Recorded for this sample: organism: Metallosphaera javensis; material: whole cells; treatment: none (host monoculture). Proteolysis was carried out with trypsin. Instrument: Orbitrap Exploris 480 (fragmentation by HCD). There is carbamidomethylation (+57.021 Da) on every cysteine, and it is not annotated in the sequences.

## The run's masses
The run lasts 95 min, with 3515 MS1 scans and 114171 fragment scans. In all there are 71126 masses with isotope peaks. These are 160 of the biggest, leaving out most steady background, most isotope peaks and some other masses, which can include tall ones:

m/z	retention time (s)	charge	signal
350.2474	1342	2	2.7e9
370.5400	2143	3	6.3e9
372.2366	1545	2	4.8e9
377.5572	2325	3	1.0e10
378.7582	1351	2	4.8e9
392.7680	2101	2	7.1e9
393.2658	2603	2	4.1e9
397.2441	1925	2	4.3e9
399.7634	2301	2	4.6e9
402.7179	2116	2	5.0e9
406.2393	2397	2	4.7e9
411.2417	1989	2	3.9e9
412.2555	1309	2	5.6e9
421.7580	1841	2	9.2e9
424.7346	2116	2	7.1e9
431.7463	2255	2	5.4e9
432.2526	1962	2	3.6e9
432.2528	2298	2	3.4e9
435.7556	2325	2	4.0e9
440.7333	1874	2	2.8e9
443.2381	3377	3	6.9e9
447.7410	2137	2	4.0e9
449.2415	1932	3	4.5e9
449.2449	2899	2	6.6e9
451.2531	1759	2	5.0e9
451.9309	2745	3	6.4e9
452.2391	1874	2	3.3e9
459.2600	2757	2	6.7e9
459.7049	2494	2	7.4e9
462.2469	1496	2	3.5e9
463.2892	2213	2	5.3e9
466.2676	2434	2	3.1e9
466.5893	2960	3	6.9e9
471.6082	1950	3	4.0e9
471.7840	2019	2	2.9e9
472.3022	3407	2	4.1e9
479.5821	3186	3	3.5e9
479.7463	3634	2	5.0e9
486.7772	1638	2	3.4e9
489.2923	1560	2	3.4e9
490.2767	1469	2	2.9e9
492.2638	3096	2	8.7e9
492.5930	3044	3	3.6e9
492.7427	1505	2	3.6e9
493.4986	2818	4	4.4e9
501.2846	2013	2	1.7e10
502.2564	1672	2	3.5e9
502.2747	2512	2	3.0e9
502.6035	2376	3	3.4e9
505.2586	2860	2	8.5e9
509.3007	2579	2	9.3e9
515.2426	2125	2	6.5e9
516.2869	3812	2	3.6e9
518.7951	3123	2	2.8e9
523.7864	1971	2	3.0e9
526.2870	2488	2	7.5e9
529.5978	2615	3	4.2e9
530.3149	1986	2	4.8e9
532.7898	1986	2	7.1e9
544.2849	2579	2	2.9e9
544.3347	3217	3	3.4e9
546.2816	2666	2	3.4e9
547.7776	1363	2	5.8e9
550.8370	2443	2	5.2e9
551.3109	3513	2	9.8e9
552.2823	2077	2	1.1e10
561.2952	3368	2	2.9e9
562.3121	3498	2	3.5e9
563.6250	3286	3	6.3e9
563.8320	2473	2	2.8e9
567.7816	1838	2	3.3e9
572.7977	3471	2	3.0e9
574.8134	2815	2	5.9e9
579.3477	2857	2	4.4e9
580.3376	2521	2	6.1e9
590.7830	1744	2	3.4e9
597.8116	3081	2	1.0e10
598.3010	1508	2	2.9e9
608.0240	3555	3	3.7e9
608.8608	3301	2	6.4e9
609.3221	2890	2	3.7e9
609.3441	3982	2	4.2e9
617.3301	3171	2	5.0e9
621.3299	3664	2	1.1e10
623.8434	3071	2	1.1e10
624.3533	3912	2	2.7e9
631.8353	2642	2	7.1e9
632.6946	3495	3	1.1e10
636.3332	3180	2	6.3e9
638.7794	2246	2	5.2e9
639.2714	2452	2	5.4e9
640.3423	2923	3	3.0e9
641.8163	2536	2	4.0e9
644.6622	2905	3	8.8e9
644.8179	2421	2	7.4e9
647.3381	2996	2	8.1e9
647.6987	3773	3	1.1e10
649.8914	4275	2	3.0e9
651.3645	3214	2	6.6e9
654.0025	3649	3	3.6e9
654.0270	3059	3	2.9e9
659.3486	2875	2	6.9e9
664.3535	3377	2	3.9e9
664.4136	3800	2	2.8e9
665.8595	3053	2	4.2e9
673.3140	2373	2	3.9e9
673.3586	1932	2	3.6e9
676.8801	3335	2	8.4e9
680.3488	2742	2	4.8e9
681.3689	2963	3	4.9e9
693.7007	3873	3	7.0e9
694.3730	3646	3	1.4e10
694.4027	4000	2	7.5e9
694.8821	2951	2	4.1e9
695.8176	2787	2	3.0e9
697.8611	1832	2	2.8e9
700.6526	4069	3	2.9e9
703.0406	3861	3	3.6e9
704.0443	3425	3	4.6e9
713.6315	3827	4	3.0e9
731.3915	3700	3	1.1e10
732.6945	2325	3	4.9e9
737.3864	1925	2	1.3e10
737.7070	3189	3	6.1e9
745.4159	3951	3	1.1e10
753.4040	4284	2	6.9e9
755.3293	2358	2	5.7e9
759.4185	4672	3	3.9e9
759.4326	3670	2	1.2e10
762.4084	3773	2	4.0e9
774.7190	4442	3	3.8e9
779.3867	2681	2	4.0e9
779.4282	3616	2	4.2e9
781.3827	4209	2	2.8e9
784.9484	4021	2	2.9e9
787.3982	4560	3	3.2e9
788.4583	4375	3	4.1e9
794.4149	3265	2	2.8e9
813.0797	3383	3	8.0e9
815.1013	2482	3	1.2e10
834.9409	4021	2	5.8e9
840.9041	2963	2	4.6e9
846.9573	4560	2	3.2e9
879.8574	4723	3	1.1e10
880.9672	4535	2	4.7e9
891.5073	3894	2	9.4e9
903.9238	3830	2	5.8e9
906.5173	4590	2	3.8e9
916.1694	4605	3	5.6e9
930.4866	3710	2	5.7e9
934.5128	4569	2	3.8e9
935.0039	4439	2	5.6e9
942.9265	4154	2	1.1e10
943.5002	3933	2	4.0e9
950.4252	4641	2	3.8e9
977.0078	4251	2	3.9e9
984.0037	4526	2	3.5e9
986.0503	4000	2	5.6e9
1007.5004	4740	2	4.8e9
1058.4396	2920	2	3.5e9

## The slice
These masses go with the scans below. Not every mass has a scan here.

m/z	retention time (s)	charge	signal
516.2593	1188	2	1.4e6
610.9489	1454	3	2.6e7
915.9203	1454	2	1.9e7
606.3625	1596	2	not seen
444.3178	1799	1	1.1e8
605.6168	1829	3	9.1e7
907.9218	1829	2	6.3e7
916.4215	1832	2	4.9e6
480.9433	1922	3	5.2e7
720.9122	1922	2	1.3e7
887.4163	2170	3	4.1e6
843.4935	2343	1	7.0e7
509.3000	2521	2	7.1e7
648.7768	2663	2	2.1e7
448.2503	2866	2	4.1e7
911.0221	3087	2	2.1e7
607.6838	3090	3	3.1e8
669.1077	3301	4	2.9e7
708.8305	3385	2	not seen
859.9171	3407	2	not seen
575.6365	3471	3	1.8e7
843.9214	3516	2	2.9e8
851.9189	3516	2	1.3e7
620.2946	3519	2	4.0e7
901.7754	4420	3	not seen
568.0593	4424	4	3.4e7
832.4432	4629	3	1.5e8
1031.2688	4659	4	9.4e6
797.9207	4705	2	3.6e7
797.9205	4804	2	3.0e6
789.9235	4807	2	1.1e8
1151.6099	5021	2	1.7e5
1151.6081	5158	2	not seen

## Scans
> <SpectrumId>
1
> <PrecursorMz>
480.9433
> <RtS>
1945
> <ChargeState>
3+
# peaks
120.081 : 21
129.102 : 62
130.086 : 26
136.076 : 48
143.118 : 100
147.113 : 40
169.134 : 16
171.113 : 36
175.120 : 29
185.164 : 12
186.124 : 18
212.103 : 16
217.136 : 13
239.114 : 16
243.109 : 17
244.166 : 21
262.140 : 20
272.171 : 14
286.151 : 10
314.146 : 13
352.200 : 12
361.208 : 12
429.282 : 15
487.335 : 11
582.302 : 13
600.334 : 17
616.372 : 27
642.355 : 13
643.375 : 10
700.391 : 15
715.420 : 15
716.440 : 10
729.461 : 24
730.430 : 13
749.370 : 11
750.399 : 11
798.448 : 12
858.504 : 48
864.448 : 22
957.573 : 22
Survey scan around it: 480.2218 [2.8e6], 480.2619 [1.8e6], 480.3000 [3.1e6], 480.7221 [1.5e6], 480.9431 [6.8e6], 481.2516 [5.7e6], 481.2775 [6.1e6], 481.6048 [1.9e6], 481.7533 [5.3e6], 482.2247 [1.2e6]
Interpreted peaks:
a2 143.118
b2 171.113
y1 175.120
internal-AGGG 243.109
y4 487.335
y12++ 600.334
y5 616.372
y6 729.461
y7 858.504
y8 957.573
Top hit: AVAGGGAVEIEIAKR
Confidence in the match: 0.99

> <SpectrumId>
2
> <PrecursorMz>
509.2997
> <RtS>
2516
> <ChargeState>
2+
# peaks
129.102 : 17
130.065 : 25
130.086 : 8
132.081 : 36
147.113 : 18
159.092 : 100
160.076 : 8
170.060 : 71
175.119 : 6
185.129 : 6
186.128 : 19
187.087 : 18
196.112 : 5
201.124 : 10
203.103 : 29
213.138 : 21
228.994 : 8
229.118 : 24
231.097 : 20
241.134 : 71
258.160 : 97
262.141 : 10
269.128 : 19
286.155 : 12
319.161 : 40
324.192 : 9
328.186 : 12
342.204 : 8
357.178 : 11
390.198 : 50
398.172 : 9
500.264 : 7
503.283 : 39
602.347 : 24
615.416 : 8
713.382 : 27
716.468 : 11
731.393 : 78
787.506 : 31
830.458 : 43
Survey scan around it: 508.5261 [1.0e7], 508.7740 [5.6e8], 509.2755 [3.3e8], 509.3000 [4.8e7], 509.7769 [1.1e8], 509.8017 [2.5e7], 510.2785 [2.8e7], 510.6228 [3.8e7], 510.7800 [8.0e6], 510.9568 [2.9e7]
Interpreted peaks:
y1 175.119
a2 203.103
b2 231.097
y5 615.416
y6 716.468
y7 787.506
Top hit: TEATTLILR
Confidence in the match: 0.75

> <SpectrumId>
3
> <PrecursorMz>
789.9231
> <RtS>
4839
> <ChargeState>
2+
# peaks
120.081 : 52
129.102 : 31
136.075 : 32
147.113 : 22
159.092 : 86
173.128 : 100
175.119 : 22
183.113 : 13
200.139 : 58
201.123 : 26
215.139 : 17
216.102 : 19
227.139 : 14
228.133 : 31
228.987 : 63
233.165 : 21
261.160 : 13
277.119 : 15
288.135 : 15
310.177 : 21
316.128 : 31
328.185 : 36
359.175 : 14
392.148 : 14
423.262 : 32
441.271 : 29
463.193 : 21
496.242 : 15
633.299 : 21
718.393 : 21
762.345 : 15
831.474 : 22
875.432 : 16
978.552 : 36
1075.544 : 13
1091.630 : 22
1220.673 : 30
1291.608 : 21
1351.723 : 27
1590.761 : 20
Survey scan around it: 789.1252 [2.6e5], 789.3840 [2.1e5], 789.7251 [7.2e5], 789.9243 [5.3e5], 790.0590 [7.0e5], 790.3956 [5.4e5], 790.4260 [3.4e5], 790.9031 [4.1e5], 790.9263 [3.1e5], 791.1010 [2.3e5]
Interpreted peaks:
Imm-F 120.081
y1 175.119
a2 200.139
b2 228.133
b3 359.175
y6 718.393
y7 831.474
y8 978.552
y9 1091.630
y10 1220.673
y11 1351.723
Top hit: NLMELFLMVEALR
Confidence in the match: 0.99

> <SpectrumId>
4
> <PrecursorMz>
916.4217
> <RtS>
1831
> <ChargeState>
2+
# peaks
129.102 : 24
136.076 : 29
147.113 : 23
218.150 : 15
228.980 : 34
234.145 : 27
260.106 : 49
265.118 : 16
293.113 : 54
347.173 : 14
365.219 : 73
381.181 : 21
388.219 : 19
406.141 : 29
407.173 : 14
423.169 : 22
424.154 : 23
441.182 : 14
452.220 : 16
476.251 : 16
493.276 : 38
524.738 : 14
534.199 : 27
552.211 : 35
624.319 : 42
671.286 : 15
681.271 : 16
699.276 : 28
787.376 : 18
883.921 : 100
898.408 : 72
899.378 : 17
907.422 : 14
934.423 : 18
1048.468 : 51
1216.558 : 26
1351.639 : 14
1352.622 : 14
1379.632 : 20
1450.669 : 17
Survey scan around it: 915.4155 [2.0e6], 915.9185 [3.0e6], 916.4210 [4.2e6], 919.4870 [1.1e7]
Interpreted peaks:
y1-H2O 129.102
Imm-Y 136.076
y1 147.113
y2 234.145
y3 381.181
y4-CH4SO 388.219
y4 452.220
b8++ 524.738
b5-H2O 624.319
b6-H2O 787.376
precursor-CH4SO++ 883.921
precursor-NH3++ 907.422
b7 934.423
b8 1048.468
b10 1216.558
b11 1379.632
b12 1450.669
Top hit: REVEQYENPAYAM(ox)SK at M+1
Confidence in the match: 0.99

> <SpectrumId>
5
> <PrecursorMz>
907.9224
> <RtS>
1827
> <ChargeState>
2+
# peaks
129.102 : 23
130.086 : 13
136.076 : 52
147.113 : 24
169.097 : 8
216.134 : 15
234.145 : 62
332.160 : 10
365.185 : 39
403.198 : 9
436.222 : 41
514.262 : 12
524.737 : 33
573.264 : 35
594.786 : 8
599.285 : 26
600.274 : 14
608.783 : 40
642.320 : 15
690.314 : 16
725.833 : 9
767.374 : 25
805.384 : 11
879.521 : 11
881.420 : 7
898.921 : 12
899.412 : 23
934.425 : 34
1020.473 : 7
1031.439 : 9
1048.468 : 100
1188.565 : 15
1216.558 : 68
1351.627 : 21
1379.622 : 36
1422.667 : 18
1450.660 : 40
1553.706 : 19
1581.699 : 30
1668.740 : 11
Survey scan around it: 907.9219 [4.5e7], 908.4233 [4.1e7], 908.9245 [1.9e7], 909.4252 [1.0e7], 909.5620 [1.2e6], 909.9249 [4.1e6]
Interpreted peaks:
y1-H2O 129.102
y1-NH3 130.086
Imm-Y 136.076
y1 147.113
internal-PA 169.097
y2-H2O 216.134
y2 234.145
internal-PAY 332.160
y3 365.185
internal-PAYA 403.198
y4 436.222
b4 514.262
b8++ 524.737
b9++ 573.264
y5 599.285
b10-NH3++ 600.274
b10++ 608.783
b5 642.320
b11++ 690.314
b12++ 725.833
y7 767.374
b6 805.384
y8 881.420
precursor-H2O++ 898.921
precursor-NH3++ 899.412
b7 934.425
a8 1020.473
b8-NH3 1031.439
b8 1048.468
a10 1188.565
b10 1216.558
a11 1351.627
b11 1379.622
a12 1422.667
b12 1450.660
a13 1553.706
b13 1581.699
b14 1668.740
Top hit: REVEQYENPAYAMSK
Confidence in the match: 0.99

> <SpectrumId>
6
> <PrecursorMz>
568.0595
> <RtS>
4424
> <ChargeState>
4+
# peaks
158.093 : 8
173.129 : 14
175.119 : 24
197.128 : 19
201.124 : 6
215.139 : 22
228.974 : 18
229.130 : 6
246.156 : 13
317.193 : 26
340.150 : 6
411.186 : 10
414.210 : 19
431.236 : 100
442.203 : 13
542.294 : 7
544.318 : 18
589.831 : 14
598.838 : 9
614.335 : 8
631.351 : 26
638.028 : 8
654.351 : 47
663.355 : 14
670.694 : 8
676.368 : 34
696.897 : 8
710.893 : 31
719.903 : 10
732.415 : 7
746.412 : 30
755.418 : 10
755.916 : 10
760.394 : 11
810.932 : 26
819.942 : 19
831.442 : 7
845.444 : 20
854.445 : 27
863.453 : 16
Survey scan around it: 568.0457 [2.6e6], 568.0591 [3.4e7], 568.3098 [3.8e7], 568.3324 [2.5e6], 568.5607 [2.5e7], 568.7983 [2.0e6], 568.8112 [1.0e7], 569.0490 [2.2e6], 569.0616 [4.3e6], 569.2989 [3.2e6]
Interpreted peaks:
y1-NH3 158.093
internal-SL-CO 173.129
y1 175.119
internal-SL 201.124
a2 215.139
y2-NH3 229.130
y2 246.156
y3 317.193
b3-H2O 340.150
b4-H2O 411.186
y4-NH3 414.210
y4 431.236
y5 544.318
b10-H2O++ 589.831
b10++ 598.838
y6 631.351
y17+++ 638.028
b11-H2O++ 654.351
b11++ 663.355
y18+++ 676.368
b12-H2O++ 710.893
b12++ 719.903
b13-H2O++ 746.412
b13++ 755.418
b13++ isotope 755.916
y7 760.394
b14-H2O++ 810.932
b14++ 819.942
y8 831.442
b15-H2O++ 854.445
b15++ 863.453
Top hit: EIDALQK(me)LRDEIAESLNAAR
Confidence in the match: 0.45
Could also be: EIDALQKLRD(me)EIAESLNAAR 0.25; EIDALQKLR(me)DEIAESLNAAR 0.10
The fragments leave the site open.

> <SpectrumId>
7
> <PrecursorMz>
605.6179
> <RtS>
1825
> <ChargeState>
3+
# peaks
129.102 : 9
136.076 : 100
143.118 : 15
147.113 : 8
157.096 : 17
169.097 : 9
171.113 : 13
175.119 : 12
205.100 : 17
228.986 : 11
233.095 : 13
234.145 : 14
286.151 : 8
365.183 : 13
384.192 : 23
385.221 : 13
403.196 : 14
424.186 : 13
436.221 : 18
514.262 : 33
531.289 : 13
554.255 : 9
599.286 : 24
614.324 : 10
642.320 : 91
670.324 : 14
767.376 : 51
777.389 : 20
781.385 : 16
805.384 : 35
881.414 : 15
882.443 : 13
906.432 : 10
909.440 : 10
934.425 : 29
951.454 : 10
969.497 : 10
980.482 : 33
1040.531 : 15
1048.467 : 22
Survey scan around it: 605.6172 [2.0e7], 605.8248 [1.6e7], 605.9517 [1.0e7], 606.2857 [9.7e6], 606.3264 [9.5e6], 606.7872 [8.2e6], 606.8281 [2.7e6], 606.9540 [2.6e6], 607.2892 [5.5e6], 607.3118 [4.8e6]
The same neutral mass as scan 5, in a different charge state and at about the same time. The peaks in common include scan 5's b8, y1, y2, y3, y4, y5, y7 and y8.
Interpreted peaks:
y1-H2O 129.102
Imm-Y 136.076
y1 147.113
internal-PA 169.097
y2 234.145
b2 286.151
y3 365.183
y7++ 384.192
b3 385.221
b6++ 403.196
y4 436.221
b4 514.262
y5 599.286
a5 614.324
b5 642.320
y6 670.324
y7 767.376
a6 777.389
b6 805.384
y8 881.414
a7 906.432
b7 934.425
b8 1048.467
Top hit: REVEQYENPAYAMSK
Confidence in the match: 0.99

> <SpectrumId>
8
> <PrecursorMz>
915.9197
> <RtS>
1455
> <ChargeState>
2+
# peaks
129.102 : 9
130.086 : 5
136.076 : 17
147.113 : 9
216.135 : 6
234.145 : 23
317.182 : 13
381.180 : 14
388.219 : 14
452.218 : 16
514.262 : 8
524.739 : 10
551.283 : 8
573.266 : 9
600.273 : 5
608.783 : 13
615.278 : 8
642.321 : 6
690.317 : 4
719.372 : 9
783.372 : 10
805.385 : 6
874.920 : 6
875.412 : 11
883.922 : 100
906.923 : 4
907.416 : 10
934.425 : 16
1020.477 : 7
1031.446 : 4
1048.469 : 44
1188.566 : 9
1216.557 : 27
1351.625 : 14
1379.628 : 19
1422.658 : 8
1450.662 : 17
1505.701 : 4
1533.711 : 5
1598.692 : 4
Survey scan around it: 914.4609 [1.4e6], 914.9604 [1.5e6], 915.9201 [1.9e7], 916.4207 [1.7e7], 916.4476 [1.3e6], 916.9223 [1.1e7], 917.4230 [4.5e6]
Relative to scan 7, the neutral mass is about 15.99 Da heavier. Shared peaks include scan 7's b4, b5, b6, b7, b8, y1 and y2. Shifted by that mass: scan 7's y3 to 381.180, y4 to 452.218, y5 to 615.278, y7 to 783.372.
Interpreted peaks:
y1-H2O 129.102
y1-NH3 130.086
Imm-Y 136.076
y1 147.113
y2-H2O 216.135
y2 234.145
y3-CH4SO 317.182
y3 381.180
y4-CH4SO 388.219
y4 452.218
b4 514.262
b8++ 524.739
y5-CH4SO 551.283
b9++ 573.266
b10-NH3++ 600.273
b10++ 608.783
y5 615.278
b5 642.321
b11++ 690.317
y7-CH4SO 719.372
y7 783.372
b6 805.385
precursor-CH4SO++ 883.922
precursor-H2O++ 906.923
b7 934.425
a8 1020.477
b8-NH3 1031.446
b8 1048.469
a10 1188.566
b10 1216.557
a11 1351.625
b11 1379.628
a12 1422.658
b12 1450.662
Top hit: REVEQYENPAYAM(ox)SK
Confidence in the match: 0.99

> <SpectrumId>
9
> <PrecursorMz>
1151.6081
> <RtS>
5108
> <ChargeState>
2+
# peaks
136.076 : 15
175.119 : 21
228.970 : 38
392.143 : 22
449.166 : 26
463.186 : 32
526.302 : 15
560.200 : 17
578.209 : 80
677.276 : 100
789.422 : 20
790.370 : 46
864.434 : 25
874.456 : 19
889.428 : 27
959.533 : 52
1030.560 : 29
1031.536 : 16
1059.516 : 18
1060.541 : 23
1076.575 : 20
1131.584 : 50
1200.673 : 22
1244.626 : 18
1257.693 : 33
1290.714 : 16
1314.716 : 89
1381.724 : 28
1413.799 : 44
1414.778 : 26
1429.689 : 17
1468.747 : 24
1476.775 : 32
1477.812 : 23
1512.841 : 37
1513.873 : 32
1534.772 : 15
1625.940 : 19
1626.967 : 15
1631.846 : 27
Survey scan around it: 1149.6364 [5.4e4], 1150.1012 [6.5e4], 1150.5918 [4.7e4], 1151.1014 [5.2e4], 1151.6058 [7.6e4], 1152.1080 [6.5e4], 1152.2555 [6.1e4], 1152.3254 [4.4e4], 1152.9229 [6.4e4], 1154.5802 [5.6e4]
Interpreted peaks:
y1 175.119
b3 392.143
internal-FDAD 449.166
b4 463.186
b5-H2O 560.200
b5 578.209
b6 677.276
y8 789.422
b7 790.370
b8 889.428
y10 959.533
y11 1030.560
y13 1200.673
y14 1257.693
y15 1314.716
y16 1413.799
y17 1512.841
y18 1625.940
Top hit: (ac)-SFDADVIVVGGGLAGLSAGITANR
Confidence in the match: 0.99

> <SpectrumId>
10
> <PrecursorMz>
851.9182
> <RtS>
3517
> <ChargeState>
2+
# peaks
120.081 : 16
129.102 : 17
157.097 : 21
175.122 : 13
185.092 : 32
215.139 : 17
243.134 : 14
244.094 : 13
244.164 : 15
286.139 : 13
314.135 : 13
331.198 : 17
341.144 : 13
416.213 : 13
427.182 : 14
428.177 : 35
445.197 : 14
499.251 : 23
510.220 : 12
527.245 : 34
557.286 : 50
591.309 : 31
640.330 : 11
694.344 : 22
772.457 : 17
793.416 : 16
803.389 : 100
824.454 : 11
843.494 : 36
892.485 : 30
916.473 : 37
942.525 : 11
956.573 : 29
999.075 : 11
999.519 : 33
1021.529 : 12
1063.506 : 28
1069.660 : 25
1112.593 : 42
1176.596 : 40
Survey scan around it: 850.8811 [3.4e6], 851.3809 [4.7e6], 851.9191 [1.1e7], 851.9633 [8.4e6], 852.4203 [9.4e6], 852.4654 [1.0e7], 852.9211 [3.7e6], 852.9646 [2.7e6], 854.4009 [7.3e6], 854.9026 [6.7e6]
Interpreted peaks:
a2 157.097
y1 175.122
b2 185.092
internal-EI-CO 215.139
internal-EI 243.134
internal-EN 244.094
a3 286.139
b3 314.135
internal-PEN 341.144
b4 428.177
internal-DSEI 445.197
a5 499.251
b5-NH3 510.220
b5 527.245
y5 591.309
b6 640.330
y7 803.389
y8 916.473
y9 1063.506
y10-CH4SO 1112.593
y10 1176.596
Top hit: SPENVLM(ox)IPDSEISR
Confidence in the match: 0.99
Further peaks fit a co-eluting peptide: TTTSDQLLAASGIISPK (2+), giving y2 244.164, y3 331.198, y8 772.457, y9 843.494, y10 956.573, y11 1069.660

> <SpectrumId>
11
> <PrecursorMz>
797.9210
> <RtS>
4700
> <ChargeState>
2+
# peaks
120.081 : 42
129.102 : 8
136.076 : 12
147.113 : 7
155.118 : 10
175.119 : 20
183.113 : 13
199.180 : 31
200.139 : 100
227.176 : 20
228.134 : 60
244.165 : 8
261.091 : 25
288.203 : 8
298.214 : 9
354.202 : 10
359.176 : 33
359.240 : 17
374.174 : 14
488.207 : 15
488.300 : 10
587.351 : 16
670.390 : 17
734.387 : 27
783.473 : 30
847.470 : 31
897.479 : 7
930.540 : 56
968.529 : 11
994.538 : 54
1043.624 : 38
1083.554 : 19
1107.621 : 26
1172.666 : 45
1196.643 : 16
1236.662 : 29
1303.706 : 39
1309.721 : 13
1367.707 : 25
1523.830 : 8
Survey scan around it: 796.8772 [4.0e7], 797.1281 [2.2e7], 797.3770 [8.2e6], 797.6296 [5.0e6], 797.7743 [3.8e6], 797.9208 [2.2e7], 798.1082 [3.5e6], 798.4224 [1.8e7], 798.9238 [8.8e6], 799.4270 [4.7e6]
Relative to scan 3, this peptide measures about 16.00 Da heavier. Shared peaks include that scan's b2, b3 and y1. Moved by the same mass: that scan's y6 to 734.387, y7 to 847.470, y8 to 994.538, y9 to 1107.621, y10 to 1236.662.
Interpreted peaks:
Imm-F 120.081
y1 175.119
a2 200.139
b2 228.134
internal-ME 261.091
y2 288.203
b3 359.176
y3 359.240
internal-LME 374.174
y5 587.351
y6-CH4SO 670.390
y6 734.387
y7-CH4SO 783.473
y7 847.470
y8-CH4SO 930.540
y8 994.538
y9-CH4SO 1043.624
y9 1107.621
y10-CH4SO 1172.666
y10 1236.662
y11-CH4SO 1303.706
y11 1367.707
Top hit: NLMELFLM(ox)VEALR
Confidence in the match: 0.99
Further peaks fit a co-eluting peptide: IIAIDENVNVLIDATSGVQHLR (3+), giving b2 227.176, b3 298.214, y9 968.529, y10 1083.554, y11 1196.643, y12 1309.721

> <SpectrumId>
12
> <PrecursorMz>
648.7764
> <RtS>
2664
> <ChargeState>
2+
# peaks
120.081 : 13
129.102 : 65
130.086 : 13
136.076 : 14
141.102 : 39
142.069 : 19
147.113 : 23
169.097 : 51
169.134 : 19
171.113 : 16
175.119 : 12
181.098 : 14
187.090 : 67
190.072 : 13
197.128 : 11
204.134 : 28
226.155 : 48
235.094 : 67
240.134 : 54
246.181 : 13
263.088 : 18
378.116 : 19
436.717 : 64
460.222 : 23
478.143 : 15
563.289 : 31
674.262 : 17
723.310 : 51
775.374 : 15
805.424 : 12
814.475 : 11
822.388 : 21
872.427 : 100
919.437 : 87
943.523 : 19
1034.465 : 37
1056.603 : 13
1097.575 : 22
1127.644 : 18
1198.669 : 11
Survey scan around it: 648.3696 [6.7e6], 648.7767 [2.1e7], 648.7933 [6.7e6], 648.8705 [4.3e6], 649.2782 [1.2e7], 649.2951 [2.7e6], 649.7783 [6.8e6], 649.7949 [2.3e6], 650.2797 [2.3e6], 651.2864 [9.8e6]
Interpreted peaks:
y1-H2O 129.102
y1-NH3 130.086
y1 147.113
a2 235.094
y2 246.181
b2 263.088
b3 378.116
y8++ 460.222
internal-CGME 478.143
y5 563.289
internal-PVCGME 674.262
y6 723.310
y7 822.388
y8 919.437
y9 1034.465
Top hit: MMDPVCGMEVK
Confidence in the match: 0.99

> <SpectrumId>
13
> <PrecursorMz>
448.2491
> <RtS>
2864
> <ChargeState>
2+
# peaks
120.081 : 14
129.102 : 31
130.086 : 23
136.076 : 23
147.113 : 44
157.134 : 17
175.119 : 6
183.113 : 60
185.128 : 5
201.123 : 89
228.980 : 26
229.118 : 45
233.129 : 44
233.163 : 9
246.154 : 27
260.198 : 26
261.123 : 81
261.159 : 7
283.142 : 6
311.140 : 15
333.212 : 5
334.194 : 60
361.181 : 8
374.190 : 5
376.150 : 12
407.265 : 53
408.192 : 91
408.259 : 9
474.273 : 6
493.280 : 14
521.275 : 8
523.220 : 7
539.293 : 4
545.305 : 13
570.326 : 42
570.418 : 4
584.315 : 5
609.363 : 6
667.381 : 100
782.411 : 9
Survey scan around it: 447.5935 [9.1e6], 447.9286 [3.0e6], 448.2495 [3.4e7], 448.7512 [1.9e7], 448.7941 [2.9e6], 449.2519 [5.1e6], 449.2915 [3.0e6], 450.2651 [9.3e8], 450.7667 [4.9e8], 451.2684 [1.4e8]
Interpreted peaks:
Imm-F 120.081
y1-H2O 129.102
y1-NH3 130.086
Imm-Y 136.076
y1 147.113
a2 201.123
b2 229.118
internal-PY-CO 233.129
internal-FL-CO 233.163
y2 260.198
internal-PY 261.123
internal-FL 261.159
internal-YF-CO 283.142
internal-YF 311.140
y5++ 334.194
internal-DPY 376.150
y3 407.265
internal-PYF 408.192
internal-PYFL 521.275
internal-DPYF 523.220
y4 570.326
y5 667.381
y6 782.411
Top hit: LDPYFLK
Confidence in the match: 0.99

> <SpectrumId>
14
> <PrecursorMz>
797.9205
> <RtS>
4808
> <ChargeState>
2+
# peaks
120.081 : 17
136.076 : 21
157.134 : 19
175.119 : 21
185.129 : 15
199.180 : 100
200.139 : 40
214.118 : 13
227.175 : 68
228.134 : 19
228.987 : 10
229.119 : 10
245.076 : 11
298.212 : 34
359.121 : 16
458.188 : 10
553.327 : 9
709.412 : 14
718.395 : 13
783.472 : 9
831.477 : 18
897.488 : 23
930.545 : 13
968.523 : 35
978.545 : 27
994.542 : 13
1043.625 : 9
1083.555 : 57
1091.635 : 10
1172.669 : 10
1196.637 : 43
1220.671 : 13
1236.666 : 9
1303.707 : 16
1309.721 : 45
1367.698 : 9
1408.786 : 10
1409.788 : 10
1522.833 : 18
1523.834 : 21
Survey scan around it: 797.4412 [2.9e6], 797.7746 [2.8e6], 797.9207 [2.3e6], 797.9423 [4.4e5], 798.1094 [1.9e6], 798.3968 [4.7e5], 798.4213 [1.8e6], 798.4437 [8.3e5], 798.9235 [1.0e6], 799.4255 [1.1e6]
The same precursor as scan 11, but 2 min later. A modification may sit on another residue here, which would move the fragments between the two sites. The peaks in common include scan 11's b2, y1 and y11.
Interpreted peaks:
Imm-F 120.081
y1 175.119
a2 200.139
b2 228.134
y6 718.395
y7 831.477
y8 978.545
y9 1091.635
y10 1220.671
y11-CH4SO 1303.707
y11 1367.698
Top hit: NLM(ox)ELFLMVEALR
Confidence in the match: 0.99
Further peaks fit a co-eluting peptide: IIAIDENVNVLIDATSGVQHLR (3+), giving b2 227.175, b3 298.212, y6 709.412, y8 897.488, y9 968.523, y10 1083.555, y11 1196.637, y12 1309.721, y13 1408.786, y14 1522.833

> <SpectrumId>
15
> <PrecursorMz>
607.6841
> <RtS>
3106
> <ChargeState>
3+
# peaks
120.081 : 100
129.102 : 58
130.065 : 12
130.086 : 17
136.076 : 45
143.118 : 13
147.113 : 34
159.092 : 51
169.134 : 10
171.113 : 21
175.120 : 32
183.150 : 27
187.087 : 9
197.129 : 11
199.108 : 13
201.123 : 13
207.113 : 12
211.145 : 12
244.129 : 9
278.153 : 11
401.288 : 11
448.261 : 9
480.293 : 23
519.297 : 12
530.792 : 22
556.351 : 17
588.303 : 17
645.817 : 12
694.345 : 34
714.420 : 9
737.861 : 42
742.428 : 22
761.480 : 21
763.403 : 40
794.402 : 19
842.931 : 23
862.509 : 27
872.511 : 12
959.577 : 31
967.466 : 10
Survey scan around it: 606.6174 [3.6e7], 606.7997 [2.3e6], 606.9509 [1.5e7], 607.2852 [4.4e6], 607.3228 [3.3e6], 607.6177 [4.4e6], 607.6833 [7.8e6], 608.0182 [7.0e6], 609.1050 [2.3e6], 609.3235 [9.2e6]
Interpreted peaks:
y1-H2O 129.102
y1-NH3 130.086
Imm-Y 136.076
y1 147.113
internal-SVG 244.129
y9++ 480.293
b10++ 530.792
y7 761.480
b7 763.403
y9 959.577
Top hit: KYEVSVGVPTTTSLLVK
Confidence in the match: 0.90

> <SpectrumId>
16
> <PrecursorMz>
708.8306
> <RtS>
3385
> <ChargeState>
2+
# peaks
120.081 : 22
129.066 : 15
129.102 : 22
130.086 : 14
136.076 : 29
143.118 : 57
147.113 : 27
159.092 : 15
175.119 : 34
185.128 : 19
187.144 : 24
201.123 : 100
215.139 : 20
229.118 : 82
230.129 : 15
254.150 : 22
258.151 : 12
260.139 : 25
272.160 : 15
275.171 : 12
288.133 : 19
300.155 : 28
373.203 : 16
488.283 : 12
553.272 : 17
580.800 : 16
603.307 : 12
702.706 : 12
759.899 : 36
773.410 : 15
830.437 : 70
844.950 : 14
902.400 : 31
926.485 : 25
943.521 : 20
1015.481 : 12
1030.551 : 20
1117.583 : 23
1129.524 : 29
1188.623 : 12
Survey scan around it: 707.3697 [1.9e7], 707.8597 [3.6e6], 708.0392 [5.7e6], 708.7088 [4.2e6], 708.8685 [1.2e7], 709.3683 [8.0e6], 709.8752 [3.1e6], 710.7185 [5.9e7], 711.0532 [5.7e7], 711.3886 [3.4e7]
Interpreted peaks:
Imm-F 120.081
Imm-Y 136.076
Imm-W 159.092
y1 175.119
a2 260.139
b2 288.133
y4 553.272
y7 902.400
y8 1015.481
y9 1129.524
Top hit: TWNISFDNYTR
Confidence in the match: 0.99

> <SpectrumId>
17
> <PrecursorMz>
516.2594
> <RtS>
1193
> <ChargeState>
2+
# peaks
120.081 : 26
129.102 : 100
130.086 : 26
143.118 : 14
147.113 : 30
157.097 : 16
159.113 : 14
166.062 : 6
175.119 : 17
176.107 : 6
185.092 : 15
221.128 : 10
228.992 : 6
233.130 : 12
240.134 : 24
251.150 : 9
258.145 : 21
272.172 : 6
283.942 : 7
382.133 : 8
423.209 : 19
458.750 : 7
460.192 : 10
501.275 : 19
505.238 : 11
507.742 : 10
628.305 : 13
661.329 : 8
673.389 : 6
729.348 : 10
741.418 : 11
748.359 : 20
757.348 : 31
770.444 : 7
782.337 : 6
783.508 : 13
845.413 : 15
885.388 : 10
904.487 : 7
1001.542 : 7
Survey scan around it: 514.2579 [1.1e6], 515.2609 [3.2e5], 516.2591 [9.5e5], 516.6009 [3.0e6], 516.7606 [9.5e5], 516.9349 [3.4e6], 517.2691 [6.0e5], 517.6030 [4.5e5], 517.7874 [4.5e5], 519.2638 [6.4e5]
Interpreted peaks:
a2 159.113
y1 175.119
y9++ 423.209
y5 505.238
precursor-NH3++ 507.742
y7 661.329
y8 748.359
y9 845.413
Top hit: SVPSGVGSEGR
Confidence in the match: 0.95

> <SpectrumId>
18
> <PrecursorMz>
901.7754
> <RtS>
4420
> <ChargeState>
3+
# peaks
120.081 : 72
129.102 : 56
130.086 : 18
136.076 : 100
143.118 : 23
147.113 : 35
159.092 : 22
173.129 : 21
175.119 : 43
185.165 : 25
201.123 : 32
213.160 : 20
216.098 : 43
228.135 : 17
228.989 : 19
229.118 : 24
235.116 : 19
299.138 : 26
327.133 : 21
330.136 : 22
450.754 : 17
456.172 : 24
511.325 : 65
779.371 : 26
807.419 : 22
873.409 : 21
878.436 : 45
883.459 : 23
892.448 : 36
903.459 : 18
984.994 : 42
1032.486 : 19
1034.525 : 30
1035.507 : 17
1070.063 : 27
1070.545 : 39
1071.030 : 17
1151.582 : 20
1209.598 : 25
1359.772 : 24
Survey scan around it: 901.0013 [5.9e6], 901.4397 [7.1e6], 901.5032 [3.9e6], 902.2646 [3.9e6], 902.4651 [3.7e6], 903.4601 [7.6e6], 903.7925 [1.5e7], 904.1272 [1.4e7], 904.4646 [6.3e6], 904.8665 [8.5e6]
Interpreted peaks:
Imm-F 120.081
Imm-Y 136.076
y1 175.119
internal-SGA 216.098
y9++ 450.754
y17++ 903.459
y18++ 984.994
y19++ 1034.525
y20++ 1070.063
y21++ 1151.582
Top hit: DGLDYAVYLTTAQEFDGSLSGARPR at M+1
Confidence in the match: 0.90

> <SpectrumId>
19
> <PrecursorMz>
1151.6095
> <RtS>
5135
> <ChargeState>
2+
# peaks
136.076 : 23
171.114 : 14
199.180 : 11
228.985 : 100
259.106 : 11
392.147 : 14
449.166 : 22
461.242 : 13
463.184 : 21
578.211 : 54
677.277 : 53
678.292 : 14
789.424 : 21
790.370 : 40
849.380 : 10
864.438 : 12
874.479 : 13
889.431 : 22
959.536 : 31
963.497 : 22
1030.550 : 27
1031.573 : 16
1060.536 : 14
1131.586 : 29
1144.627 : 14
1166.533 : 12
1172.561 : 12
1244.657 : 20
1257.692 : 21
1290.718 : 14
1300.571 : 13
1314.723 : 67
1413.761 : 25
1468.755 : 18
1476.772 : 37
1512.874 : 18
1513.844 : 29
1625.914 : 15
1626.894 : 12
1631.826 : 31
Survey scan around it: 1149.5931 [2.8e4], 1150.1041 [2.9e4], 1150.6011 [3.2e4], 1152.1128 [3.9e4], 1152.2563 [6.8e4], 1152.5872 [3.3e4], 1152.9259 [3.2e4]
Same precursor as scan 9 and at about the same time. Recurring here: scan 9's b8, y8, y10, y11, y14, y15, y17 and y18.
Interpreted peaks:
internal-GL 171.114
b2-H2O 259.106
b3 392.147
internal-FDAD 449.166
y4 461.242
b4 463.184
b5 578.211
b6 677.277
y8 789.424
b7 790.370
b8 889.431
y10 959.536
y11 1030.550
y14 1257.692
y15 1314.723
y16 1413.761
y17 1512.874
y18 1625.914
Top hit: (ac)-SFDADVIVVGGGLAGLSAGITANR
Confidence in the match: 0.99

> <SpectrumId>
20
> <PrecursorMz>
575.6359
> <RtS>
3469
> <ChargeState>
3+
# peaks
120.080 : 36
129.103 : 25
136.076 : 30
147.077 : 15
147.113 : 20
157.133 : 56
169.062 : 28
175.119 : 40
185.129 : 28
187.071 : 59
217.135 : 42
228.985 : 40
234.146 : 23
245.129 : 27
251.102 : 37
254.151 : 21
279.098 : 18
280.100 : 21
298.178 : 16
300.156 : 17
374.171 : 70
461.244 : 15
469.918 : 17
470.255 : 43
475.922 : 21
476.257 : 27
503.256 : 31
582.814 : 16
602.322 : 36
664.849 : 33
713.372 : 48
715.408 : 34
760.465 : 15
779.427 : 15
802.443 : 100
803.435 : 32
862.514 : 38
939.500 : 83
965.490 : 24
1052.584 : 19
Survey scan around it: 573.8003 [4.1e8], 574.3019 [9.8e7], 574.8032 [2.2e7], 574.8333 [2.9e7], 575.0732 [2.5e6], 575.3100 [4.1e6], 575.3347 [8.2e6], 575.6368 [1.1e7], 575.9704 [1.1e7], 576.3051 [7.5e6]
Interpreted peaks:
Imm-F 120.080
b2-H2O 169.062
y1 175.119
b2 187.071
internal-PF-CO 217.135
internal-PF 245.129
b3 300.156
internal-PFE 374.171
y8-H2O++ 461.244
y8++ 470.255
y12+++ 475.922
y12+++ isotope 476.257
y4 503.256
y5 602.322
y11++ 664.849
y12++ 713.372
y6 715.408
y7 802.443
y8 939.500
y9 1052.584
Top hit: EGIPFEIHSLVVNDR
Confidence in the match: 0.99

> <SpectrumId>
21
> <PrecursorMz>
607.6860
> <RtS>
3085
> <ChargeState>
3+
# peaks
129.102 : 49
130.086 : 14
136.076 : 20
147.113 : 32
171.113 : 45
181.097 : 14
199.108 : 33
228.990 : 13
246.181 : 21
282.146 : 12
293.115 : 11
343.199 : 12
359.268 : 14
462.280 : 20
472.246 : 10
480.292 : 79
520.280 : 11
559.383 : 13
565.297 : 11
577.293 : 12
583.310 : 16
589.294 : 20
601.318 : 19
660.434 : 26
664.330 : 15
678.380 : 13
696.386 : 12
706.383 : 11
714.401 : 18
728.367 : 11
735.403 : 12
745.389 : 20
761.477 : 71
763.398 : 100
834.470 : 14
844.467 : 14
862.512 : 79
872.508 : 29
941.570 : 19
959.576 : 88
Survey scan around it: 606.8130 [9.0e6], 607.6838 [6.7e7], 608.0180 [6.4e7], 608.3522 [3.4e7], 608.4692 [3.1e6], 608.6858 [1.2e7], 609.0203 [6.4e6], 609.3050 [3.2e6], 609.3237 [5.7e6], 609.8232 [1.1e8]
The same precursor as scan 15 and at about the same time. The peaks in common include scan 15's b7, y1, y7, y9 and y9++.
Interpreted peaks:
y1-H2O 129.102
y1-NH3 130.086
Imm-Y 136.076
y1 147.113
internal-PT-CO 171.113
internal-PT-H2O 181.097
internal-PT 199.108
y2 246.181
internal-YE 293.115
internal-VSVG 343.199
y3 359.268
y9++ 480.292
b4 520.280
y5 559.383
b5-H2O 589.294
internal-PTTTSL 601.318
y6 660.434
a6 678.380
b6 706.383
a7 735.403
b7-H2O 745.389
y7 761.477
b7 763.398
b8-H2O 844.467
y8 862.512
y9-H2O 941.570
y9 959.576
Top hit: KYEVSVGVPTTTSLLVK
Confidence in the match: 0.99

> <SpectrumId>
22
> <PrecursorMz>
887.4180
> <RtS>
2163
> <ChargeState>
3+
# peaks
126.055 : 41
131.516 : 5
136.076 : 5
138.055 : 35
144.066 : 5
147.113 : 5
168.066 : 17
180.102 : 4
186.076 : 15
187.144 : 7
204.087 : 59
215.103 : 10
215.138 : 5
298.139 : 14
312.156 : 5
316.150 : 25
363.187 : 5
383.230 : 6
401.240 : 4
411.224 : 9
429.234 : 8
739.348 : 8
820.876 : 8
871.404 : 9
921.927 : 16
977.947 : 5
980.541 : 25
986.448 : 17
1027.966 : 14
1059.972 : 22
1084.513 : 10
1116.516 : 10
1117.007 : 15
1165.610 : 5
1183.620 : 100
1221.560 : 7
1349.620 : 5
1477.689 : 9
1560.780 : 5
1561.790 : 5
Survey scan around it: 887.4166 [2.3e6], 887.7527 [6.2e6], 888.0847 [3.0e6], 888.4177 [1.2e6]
Interpreted peaks:
Imm-Y 136.076
y1 147.113
b2 215.103
b3-H2O 298.139
b3 316.150
y3 363.187
a4 401.240
b4-H2O 411.224
b4 429.234
b19++ 1084.513
Top hit: VDTLIM(ox)ETTYGAQLQTN(deam)RDESEK at M+1
Confidence in the match: 0.45
Could also be: VDTLIM(ox)ETTYGAQLQ(deam)TNRDESEK at M+1 0.15; VDTLIM(ox)ETTYGAQ(deam)LQTNRDESEK at M+1 0.15

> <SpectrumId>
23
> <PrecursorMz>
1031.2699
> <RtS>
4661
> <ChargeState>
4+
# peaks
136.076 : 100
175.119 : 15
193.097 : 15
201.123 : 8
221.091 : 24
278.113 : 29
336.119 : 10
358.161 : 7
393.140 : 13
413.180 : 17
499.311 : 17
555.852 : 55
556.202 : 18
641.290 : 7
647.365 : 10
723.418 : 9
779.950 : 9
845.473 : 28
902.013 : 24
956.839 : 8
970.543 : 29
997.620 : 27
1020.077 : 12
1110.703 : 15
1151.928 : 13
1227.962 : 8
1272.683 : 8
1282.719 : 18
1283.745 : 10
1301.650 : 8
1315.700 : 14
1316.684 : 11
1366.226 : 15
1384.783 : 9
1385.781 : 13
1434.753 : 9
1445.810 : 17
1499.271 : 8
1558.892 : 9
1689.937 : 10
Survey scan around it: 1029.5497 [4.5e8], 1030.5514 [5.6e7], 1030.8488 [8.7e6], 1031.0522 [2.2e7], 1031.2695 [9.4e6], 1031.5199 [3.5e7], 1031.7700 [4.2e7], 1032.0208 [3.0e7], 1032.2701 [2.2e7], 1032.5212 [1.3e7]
Interpreted peaks:
Imm-Y 136.076
y1 175.119
a2 193.097
b2 221.091
b3 278.113
internal-GYD 336.119
internal-DIE 358.161
internal-GGYD 393.140
y8++ 499.311
y9++ 555.852
b5 556.202
y16+++ 647.365
y13++ 779.950
y14++ 845.473
y15++ 902.013
y24+++ 956.839
y16++ 970.543
y8 997.620
y17++ 1020.077
y9 1110.703
y29+++ 1151.928
y31+++ 1227.962
y22++ 1315.700
y23++ 1366.226
y24++ 1434.753
y12 1445.810
y25++ 1499.271
y13 1558.892
y14 1689.937
Top hit: YGGYDIEDLVEHTSFEEVVHLMLYGDLPTK(me)LQLQR
Confidence in the match: 0.80

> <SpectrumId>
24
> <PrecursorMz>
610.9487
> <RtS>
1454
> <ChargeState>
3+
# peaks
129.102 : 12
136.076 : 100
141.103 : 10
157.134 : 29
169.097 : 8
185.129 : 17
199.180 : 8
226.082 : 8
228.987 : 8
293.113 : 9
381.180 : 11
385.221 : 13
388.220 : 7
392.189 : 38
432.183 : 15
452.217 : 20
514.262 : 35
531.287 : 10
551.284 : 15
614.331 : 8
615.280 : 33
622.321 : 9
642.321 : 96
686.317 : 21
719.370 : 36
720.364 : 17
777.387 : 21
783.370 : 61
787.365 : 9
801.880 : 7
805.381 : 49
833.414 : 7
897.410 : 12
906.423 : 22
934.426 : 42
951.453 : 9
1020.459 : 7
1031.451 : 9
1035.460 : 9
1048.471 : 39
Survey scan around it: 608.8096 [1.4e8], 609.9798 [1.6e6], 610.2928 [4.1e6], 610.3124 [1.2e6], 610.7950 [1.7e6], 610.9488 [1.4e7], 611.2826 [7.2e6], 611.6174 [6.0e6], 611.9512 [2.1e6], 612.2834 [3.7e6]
The same neutral mass as scan 8, in a different charge state and at about the same time. Recurring here: scan 8's b5, b6, b7, b8, y3, y4, y5 and y7.
Interpreted peaks:
y1-H2O 129.102
Imm-Y 136.076
internal-PA-CO 141.103
internal-PA 169.097
internal-YE 293.113
y3 381.180
b3 385.221
y4-CH4SO 388.220
y7++ 392.189
y4 452.217
b4 514.262
y5-CH4SO 551.284
y5 615.280
y6-CH4SO 622.321
b5 642.321
y6 686.317
y7-CH4SO 719.370
a6 777.387
y7 783.370
b6 805.381
y8-CH4SO 833.414
y8 897.410
b7 934.426
b8-NH3 1031.451
b8 1048.471
Top hit: REVEQYENPAYAM(ox)SK
Confidence in the match: 0.99

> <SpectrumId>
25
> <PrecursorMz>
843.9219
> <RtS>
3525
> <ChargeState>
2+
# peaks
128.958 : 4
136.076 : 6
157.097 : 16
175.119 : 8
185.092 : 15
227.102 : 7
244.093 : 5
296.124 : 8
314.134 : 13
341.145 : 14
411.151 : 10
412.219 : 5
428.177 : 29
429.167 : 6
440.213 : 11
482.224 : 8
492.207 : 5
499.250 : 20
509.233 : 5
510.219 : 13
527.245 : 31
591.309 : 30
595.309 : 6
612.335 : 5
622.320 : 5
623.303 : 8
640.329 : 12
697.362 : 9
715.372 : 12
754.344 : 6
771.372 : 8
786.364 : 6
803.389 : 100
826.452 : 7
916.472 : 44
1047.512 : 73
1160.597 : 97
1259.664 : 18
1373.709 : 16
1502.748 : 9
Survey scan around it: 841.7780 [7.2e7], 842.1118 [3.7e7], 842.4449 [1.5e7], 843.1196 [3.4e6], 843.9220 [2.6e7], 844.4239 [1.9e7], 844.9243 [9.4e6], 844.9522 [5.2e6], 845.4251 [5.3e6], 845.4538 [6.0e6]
Compared with scan 10, the neutral mass is about 15.99 Da lighter. Shared peaks include that scan's b3, b4, b5, b6, y1, y5, y7 and y8. Moved by the same mass: scan 10's y9 to 1047.512, y10 to 1160.597.
Interpreted peaks:
a2 157.097
y1 175.119
b2 185.092
internal-PE 227.102
internal-EN 244.093
b3-H2O 296.124
b3 314.134
internal-PEN 341.145
b4-NH3 411.151
b4 428.177
internal-PENV 440.213
a5 499.250
b5-H2O 509.233
b5-NH3 510.219
b5 527.245
y5 591.309
a6 612.335
b6-H2O 622.320
b6-NH3 623.303
b6 640.329
b7-NH3 754.344
b7 771.372
y7-NH3 786.364
y7 803.389
y8 916.472
y9 1047.512
y10 1160.597
y11 1259.664
y12 1373.709
y13 1502.748
Top hit: SPENVLMIPDSEISR
Confidence in the match: 0.99

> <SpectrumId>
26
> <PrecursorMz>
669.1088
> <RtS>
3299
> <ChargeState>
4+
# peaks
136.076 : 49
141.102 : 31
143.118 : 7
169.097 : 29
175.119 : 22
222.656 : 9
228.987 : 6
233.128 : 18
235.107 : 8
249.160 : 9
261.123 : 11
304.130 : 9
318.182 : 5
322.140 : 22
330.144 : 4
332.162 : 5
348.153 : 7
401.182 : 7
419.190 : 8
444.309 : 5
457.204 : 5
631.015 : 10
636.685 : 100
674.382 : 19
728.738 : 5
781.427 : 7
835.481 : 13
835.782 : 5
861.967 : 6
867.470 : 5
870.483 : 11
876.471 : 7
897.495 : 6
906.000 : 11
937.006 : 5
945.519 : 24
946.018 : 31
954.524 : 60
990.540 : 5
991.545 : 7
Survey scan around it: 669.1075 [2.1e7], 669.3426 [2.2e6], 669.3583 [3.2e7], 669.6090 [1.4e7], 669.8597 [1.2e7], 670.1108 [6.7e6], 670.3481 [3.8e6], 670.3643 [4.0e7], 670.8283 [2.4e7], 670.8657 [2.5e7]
Interpreted peaks:
Imm-Y 136.076
a2 141.102
b2 169.097
y1 175.119
y3++ 222.656
internal-PY-CO 233.128
internal-AY 235.107
internal-PY 261.123
internal-YSA-H2O 304.130
internal-YSA 322.140
b3 332.162
b4-H2O 401.182
b4 419.190
y3 444.309
y18+++ 636.685
y19+++ 674.382
y20+++ 728.738
y22+++ 781.427
y23+++ 835.782
y16-NH3++ 861.967
y16++ 870.483
y17-NH3++ 897.495
y17++ 906.000
y18-H2O++ 945.519
y18-NH3++ 946.018
y18++ 954.524
Top hit: APYSAYLPASSLLGRPANVGEDLRR
Confidence in the match: 0.90

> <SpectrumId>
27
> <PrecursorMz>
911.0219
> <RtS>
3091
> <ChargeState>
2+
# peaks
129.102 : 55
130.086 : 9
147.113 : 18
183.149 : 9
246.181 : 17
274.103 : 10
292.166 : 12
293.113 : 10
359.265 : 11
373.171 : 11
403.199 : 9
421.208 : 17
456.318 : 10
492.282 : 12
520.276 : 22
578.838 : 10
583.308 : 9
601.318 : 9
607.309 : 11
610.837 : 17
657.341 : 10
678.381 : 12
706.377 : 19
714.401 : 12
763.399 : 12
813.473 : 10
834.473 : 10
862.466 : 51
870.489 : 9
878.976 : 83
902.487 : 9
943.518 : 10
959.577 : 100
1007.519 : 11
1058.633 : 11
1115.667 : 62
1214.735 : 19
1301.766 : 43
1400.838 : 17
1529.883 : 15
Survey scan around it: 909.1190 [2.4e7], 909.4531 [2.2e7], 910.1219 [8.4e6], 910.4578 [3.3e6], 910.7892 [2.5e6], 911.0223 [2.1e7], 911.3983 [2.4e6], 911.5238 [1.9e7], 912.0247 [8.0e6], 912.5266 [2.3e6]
Same neutral mass as scan 15, in a different charge state and at about the same time. Shared peaks include that scan's b7, y1 and y9.
Interpreted peaks:
y1-H2O 129.102
y1-NH3 130.086
y1 147.113
y2 246.181
b2 292.166
internal-YE 293.113
y3 359.265
b3-H2O 403.199
b3 421.208
a4 492.282
b4 520.276
internal-PTTTSL 601.318
b5 607.309
a6 678.381
b6 706.377
b7 763.399
a8 834.473
b8 862.466
y9 959.577
y11 1115.667
y12 1214.735
y13 1301.766
y14 1400.838
y15 1529.883
Top hit: KYEVSVGVPTTTSLLVK
Confidence in the match: 0.99

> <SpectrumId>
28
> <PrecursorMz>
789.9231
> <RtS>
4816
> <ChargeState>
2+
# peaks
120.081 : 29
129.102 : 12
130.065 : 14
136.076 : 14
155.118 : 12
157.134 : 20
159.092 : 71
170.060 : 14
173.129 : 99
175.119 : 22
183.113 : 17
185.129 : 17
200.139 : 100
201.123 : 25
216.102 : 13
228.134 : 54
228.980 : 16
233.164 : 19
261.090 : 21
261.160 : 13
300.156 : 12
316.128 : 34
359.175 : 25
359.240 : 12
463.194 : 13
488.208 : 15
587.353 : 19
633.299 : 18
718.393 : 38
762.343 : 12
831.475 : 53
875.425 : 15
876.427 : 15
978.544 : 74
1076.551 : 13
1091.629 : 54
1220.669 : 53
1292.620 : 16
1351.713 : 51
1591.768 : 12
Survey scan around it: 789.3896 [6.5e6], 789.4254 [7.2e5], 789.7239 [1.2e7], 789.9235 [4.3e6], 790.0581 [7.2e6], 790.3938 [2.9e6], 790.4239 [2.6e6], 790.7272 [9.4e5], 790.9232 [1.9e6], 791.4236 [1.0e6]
Same precursor as scan 3 and at about the same time. Recurring here: scan 3's b3, y1, y6, y7, y8, y9, y10 and y11.
Interpreted peaks:
Imm-F 120.081
internal-AL-CO 157.134
y1 175.119
internal-AL 185.129
a2 200.139
b2 228.134
internal-LF-CO 233.164
internal-ME 261.090
internal-LF 261.160
internal-VEA 300.156
b3 359.175
y3 359.240
y5 587.353
y6 718.393
y7 831.475
y8 978.544
y9 1091.629
y10 1220.669
y11 1351.713
Top hit: NLMELFLMVEALR
Confidence in the match: 0.99

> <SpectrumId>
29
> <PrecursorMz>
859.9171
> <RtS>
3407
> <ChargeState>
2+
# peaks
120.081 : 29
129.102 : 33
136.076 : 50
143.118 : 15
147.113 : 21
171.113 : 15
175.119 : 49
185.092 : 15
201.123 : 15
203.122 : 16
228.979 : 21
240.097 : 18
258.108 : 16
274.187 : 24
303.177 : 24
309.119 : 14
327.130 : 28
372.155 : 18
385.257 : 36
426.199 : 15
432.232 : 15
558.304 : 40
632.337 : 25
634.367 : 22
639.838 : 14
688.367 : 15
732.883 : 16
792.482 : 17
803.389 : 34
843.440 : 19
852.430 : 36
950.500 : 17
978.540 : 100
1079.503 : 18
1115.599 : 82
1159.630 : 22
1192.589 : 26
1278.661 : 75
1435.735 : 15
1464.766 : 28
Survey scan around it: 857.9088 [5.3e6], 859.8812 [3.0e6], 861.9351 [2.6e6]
Interpreted peaks:
y1 175.119
b2 185.092
y7 803.389
y9 1079.503
y10 1192.589
Top hit: SPENVLM(diox)IPDSEISR
Confidence in the match: 0.40

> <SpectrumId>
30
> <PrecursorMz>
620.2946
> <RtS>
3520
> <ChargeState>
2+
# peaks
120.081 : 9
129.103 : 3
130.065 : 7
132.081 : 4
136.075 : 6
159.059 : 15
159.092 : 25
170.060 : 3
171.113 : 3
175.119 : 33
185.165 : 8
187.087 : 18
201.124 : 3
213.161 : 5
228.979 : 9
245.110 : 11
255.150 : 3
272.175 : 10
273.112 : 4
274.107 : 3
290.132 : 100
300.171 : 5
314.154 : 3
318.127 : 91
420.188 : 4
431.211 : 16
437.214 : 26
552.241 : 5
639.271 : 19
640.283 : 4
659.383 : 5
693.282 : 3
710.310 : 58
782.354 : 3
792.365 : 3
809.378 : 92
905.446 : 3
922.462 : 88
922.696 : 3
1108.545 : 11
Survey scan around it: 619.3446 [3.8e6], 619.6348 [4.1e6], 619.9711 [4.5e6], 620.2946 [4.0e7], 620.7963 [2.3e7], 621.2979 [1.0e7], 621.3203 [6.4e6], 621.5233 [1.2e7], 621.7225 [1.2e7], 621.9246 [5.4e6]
Interpreted peaks:
Imm-F 120.081
Imm-W 159.092
internal-VA 171.113
y1 175.119
internal-IV-CO 185.165
internal-IV 213.161
internal-WI-CO 272.175
a2 290.132
internal-WI 300.171
b2 318.127
y3-NH3 420.188
b3 431.211
y3 437.214
y4 552.241
y5 639.271
y6-NH3 693.282
y6 710.310
y7 809.378
y8 922.462
y9 1108.545
Top hit: MWIVASDFDR
Confidence in the match: 0.99

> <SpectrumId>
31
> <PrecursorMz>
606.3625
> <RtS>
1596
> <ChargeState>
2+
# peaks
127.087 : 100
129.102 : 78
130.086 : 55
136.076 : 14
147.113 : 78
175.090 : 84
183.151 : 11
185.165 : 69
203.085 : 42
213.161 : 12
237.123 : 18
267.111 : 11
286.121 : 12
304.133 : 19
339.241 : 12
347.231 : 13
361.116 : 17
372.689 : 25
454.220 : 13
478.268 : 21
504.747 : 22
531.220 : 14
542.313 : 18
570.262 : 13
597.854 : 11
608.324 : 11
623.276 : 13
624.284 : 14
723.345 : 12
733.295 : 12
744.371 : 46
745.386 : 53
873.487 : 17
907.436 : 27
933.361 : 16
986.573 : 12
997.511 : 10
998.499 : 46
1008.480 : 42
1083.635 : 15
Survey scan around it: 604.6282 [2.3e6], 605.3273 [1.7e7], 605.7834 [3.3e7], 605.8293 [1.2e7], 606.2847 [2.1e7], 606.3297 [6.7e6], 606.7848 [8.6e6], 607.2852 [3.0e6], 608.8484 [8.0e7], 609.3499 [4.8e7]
Interpreted peaks:
y1-H2O 129.102
y1-NH3 130.086
y1 147.113
b3 339.241
y9++ 542.313
precursor-NH3++ 597.854
y6 745.386
y7 873.487
y8 986.573
y9 1083.635
Top hit: KPIKPLCVEK
Confidence in the match: 0.99

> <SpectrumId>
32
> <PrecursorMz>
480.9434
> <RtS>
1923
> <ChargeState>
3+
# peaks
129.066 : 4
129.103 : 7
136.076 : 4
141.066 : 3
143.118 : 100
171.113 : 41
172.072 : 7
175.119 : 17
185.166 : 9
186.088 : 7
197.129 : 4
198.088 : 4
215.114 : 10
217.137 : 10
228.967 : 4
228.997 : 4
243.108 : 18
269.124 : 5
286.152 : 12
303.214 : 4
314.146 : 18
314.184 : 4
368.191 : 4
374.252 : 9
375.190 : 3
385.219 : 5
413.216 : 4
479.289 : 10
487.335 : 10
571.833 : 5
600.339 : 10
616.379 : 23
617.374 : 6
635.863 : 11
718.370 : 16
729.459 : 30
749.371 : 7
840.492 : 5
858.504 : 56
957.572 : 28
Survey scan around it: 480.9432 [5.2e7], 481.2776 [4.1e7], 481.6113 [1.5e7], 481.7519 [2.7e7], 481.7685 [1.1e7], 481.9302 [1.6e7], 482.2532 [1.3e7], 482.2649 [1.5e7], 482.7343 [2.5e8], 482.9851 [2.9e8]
The same precursor as scan 1 and at about the same time. Recurring here: that scan's b2, y1, y4, y5, y6, y7, y8 and y12++.
Interpreted peaks:
internal-AG 129.066
a2 143.118
b2 171.113
internal-GGG 172.072
y1 175.119
internal-AGG 186.088
internal-AGGG 243.108
y2 303.214
y3 374.252
a6 385.219
b6 413.216
y8++ 479.289
y4 487.335
y11++ 571.833
y12++ 600.339
y5 616.379
y13++ 635.863
y6 729.459
y7-H2O 840.492
y7 858.504
y8 957.572
Top hit: AVAGGGAVEIEIAKR
Confidence in the match: 0.99

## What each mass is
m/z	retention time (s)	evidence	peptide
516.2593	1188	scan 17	SVPSGVGSEGR
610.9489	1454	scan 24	REVEQYENPAYAM(ox)SK
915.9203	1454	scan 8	REVEQYENPAYAM(ox)SK
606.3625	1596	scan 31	KPIKPLCVEK
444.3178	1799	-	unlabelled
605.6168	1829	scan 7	REVEQYENPAYAMSK
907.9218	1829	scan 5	REVEQYENPAYAMSK
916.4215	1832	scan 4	REVEQYENPAYAM(ox)SK at M+1
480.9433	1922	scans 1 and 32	AVAGGGAVEIEIAKR
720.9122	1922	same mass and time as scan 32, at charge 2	AVAGGGAVEIEIAKR
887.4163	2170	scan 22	VDTLIM(ox)ETTYGAQLQTN(deam)RDESEK at M+1 (only a guess)
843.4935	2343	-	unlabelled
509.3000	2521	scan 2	TEATTLILR (uncertain)
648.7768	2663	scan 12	MMDPVCGMEVK
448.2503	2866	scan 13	LDPYFLK
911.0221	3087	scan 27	KYEVSVGVPTTTSLLVK
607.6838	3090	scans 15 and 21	KYEVSVGVPTTTSLLVK
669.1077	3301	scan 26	APYSAYLPASSLLGRPANVGEDLRR
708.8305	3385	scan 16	TWNISFDNYTR
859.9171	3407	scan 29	SPENVLM(diox)IPDSEISR (only a guess)
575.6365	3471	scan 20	EGIPFEIHSLVVNDR
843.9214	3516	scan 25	SPENVLMIPDSEISR
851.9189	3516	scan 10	SPENVLM(ox)IPDSEISR
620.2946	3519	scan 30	MWIVASDFDR
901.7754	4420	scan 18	DGLDYAVYLTTAQEFDGSLSGARPR at M+1
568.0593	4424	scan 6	EIDALQK(me)LRDEIAESLNAAR (only a guess)
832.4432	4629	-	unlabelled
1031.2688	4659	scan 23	YGGYDIEDLVEHTSFEEVVHLMLYGDLPTK(me)LQLQR (uncertain)
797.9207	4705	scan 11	NLMELFLM(ox)VEALR
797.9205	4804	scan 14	NLM(ox)ELFLMVEALR
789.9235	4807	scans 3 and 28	NLMELFLMVEALR
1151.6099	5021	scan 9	(ac)-SFDADVIVVGGGLAGLSAGITANR
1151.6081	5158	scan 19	(ac)-SFDADVIVVGGGLAGLSAGITANR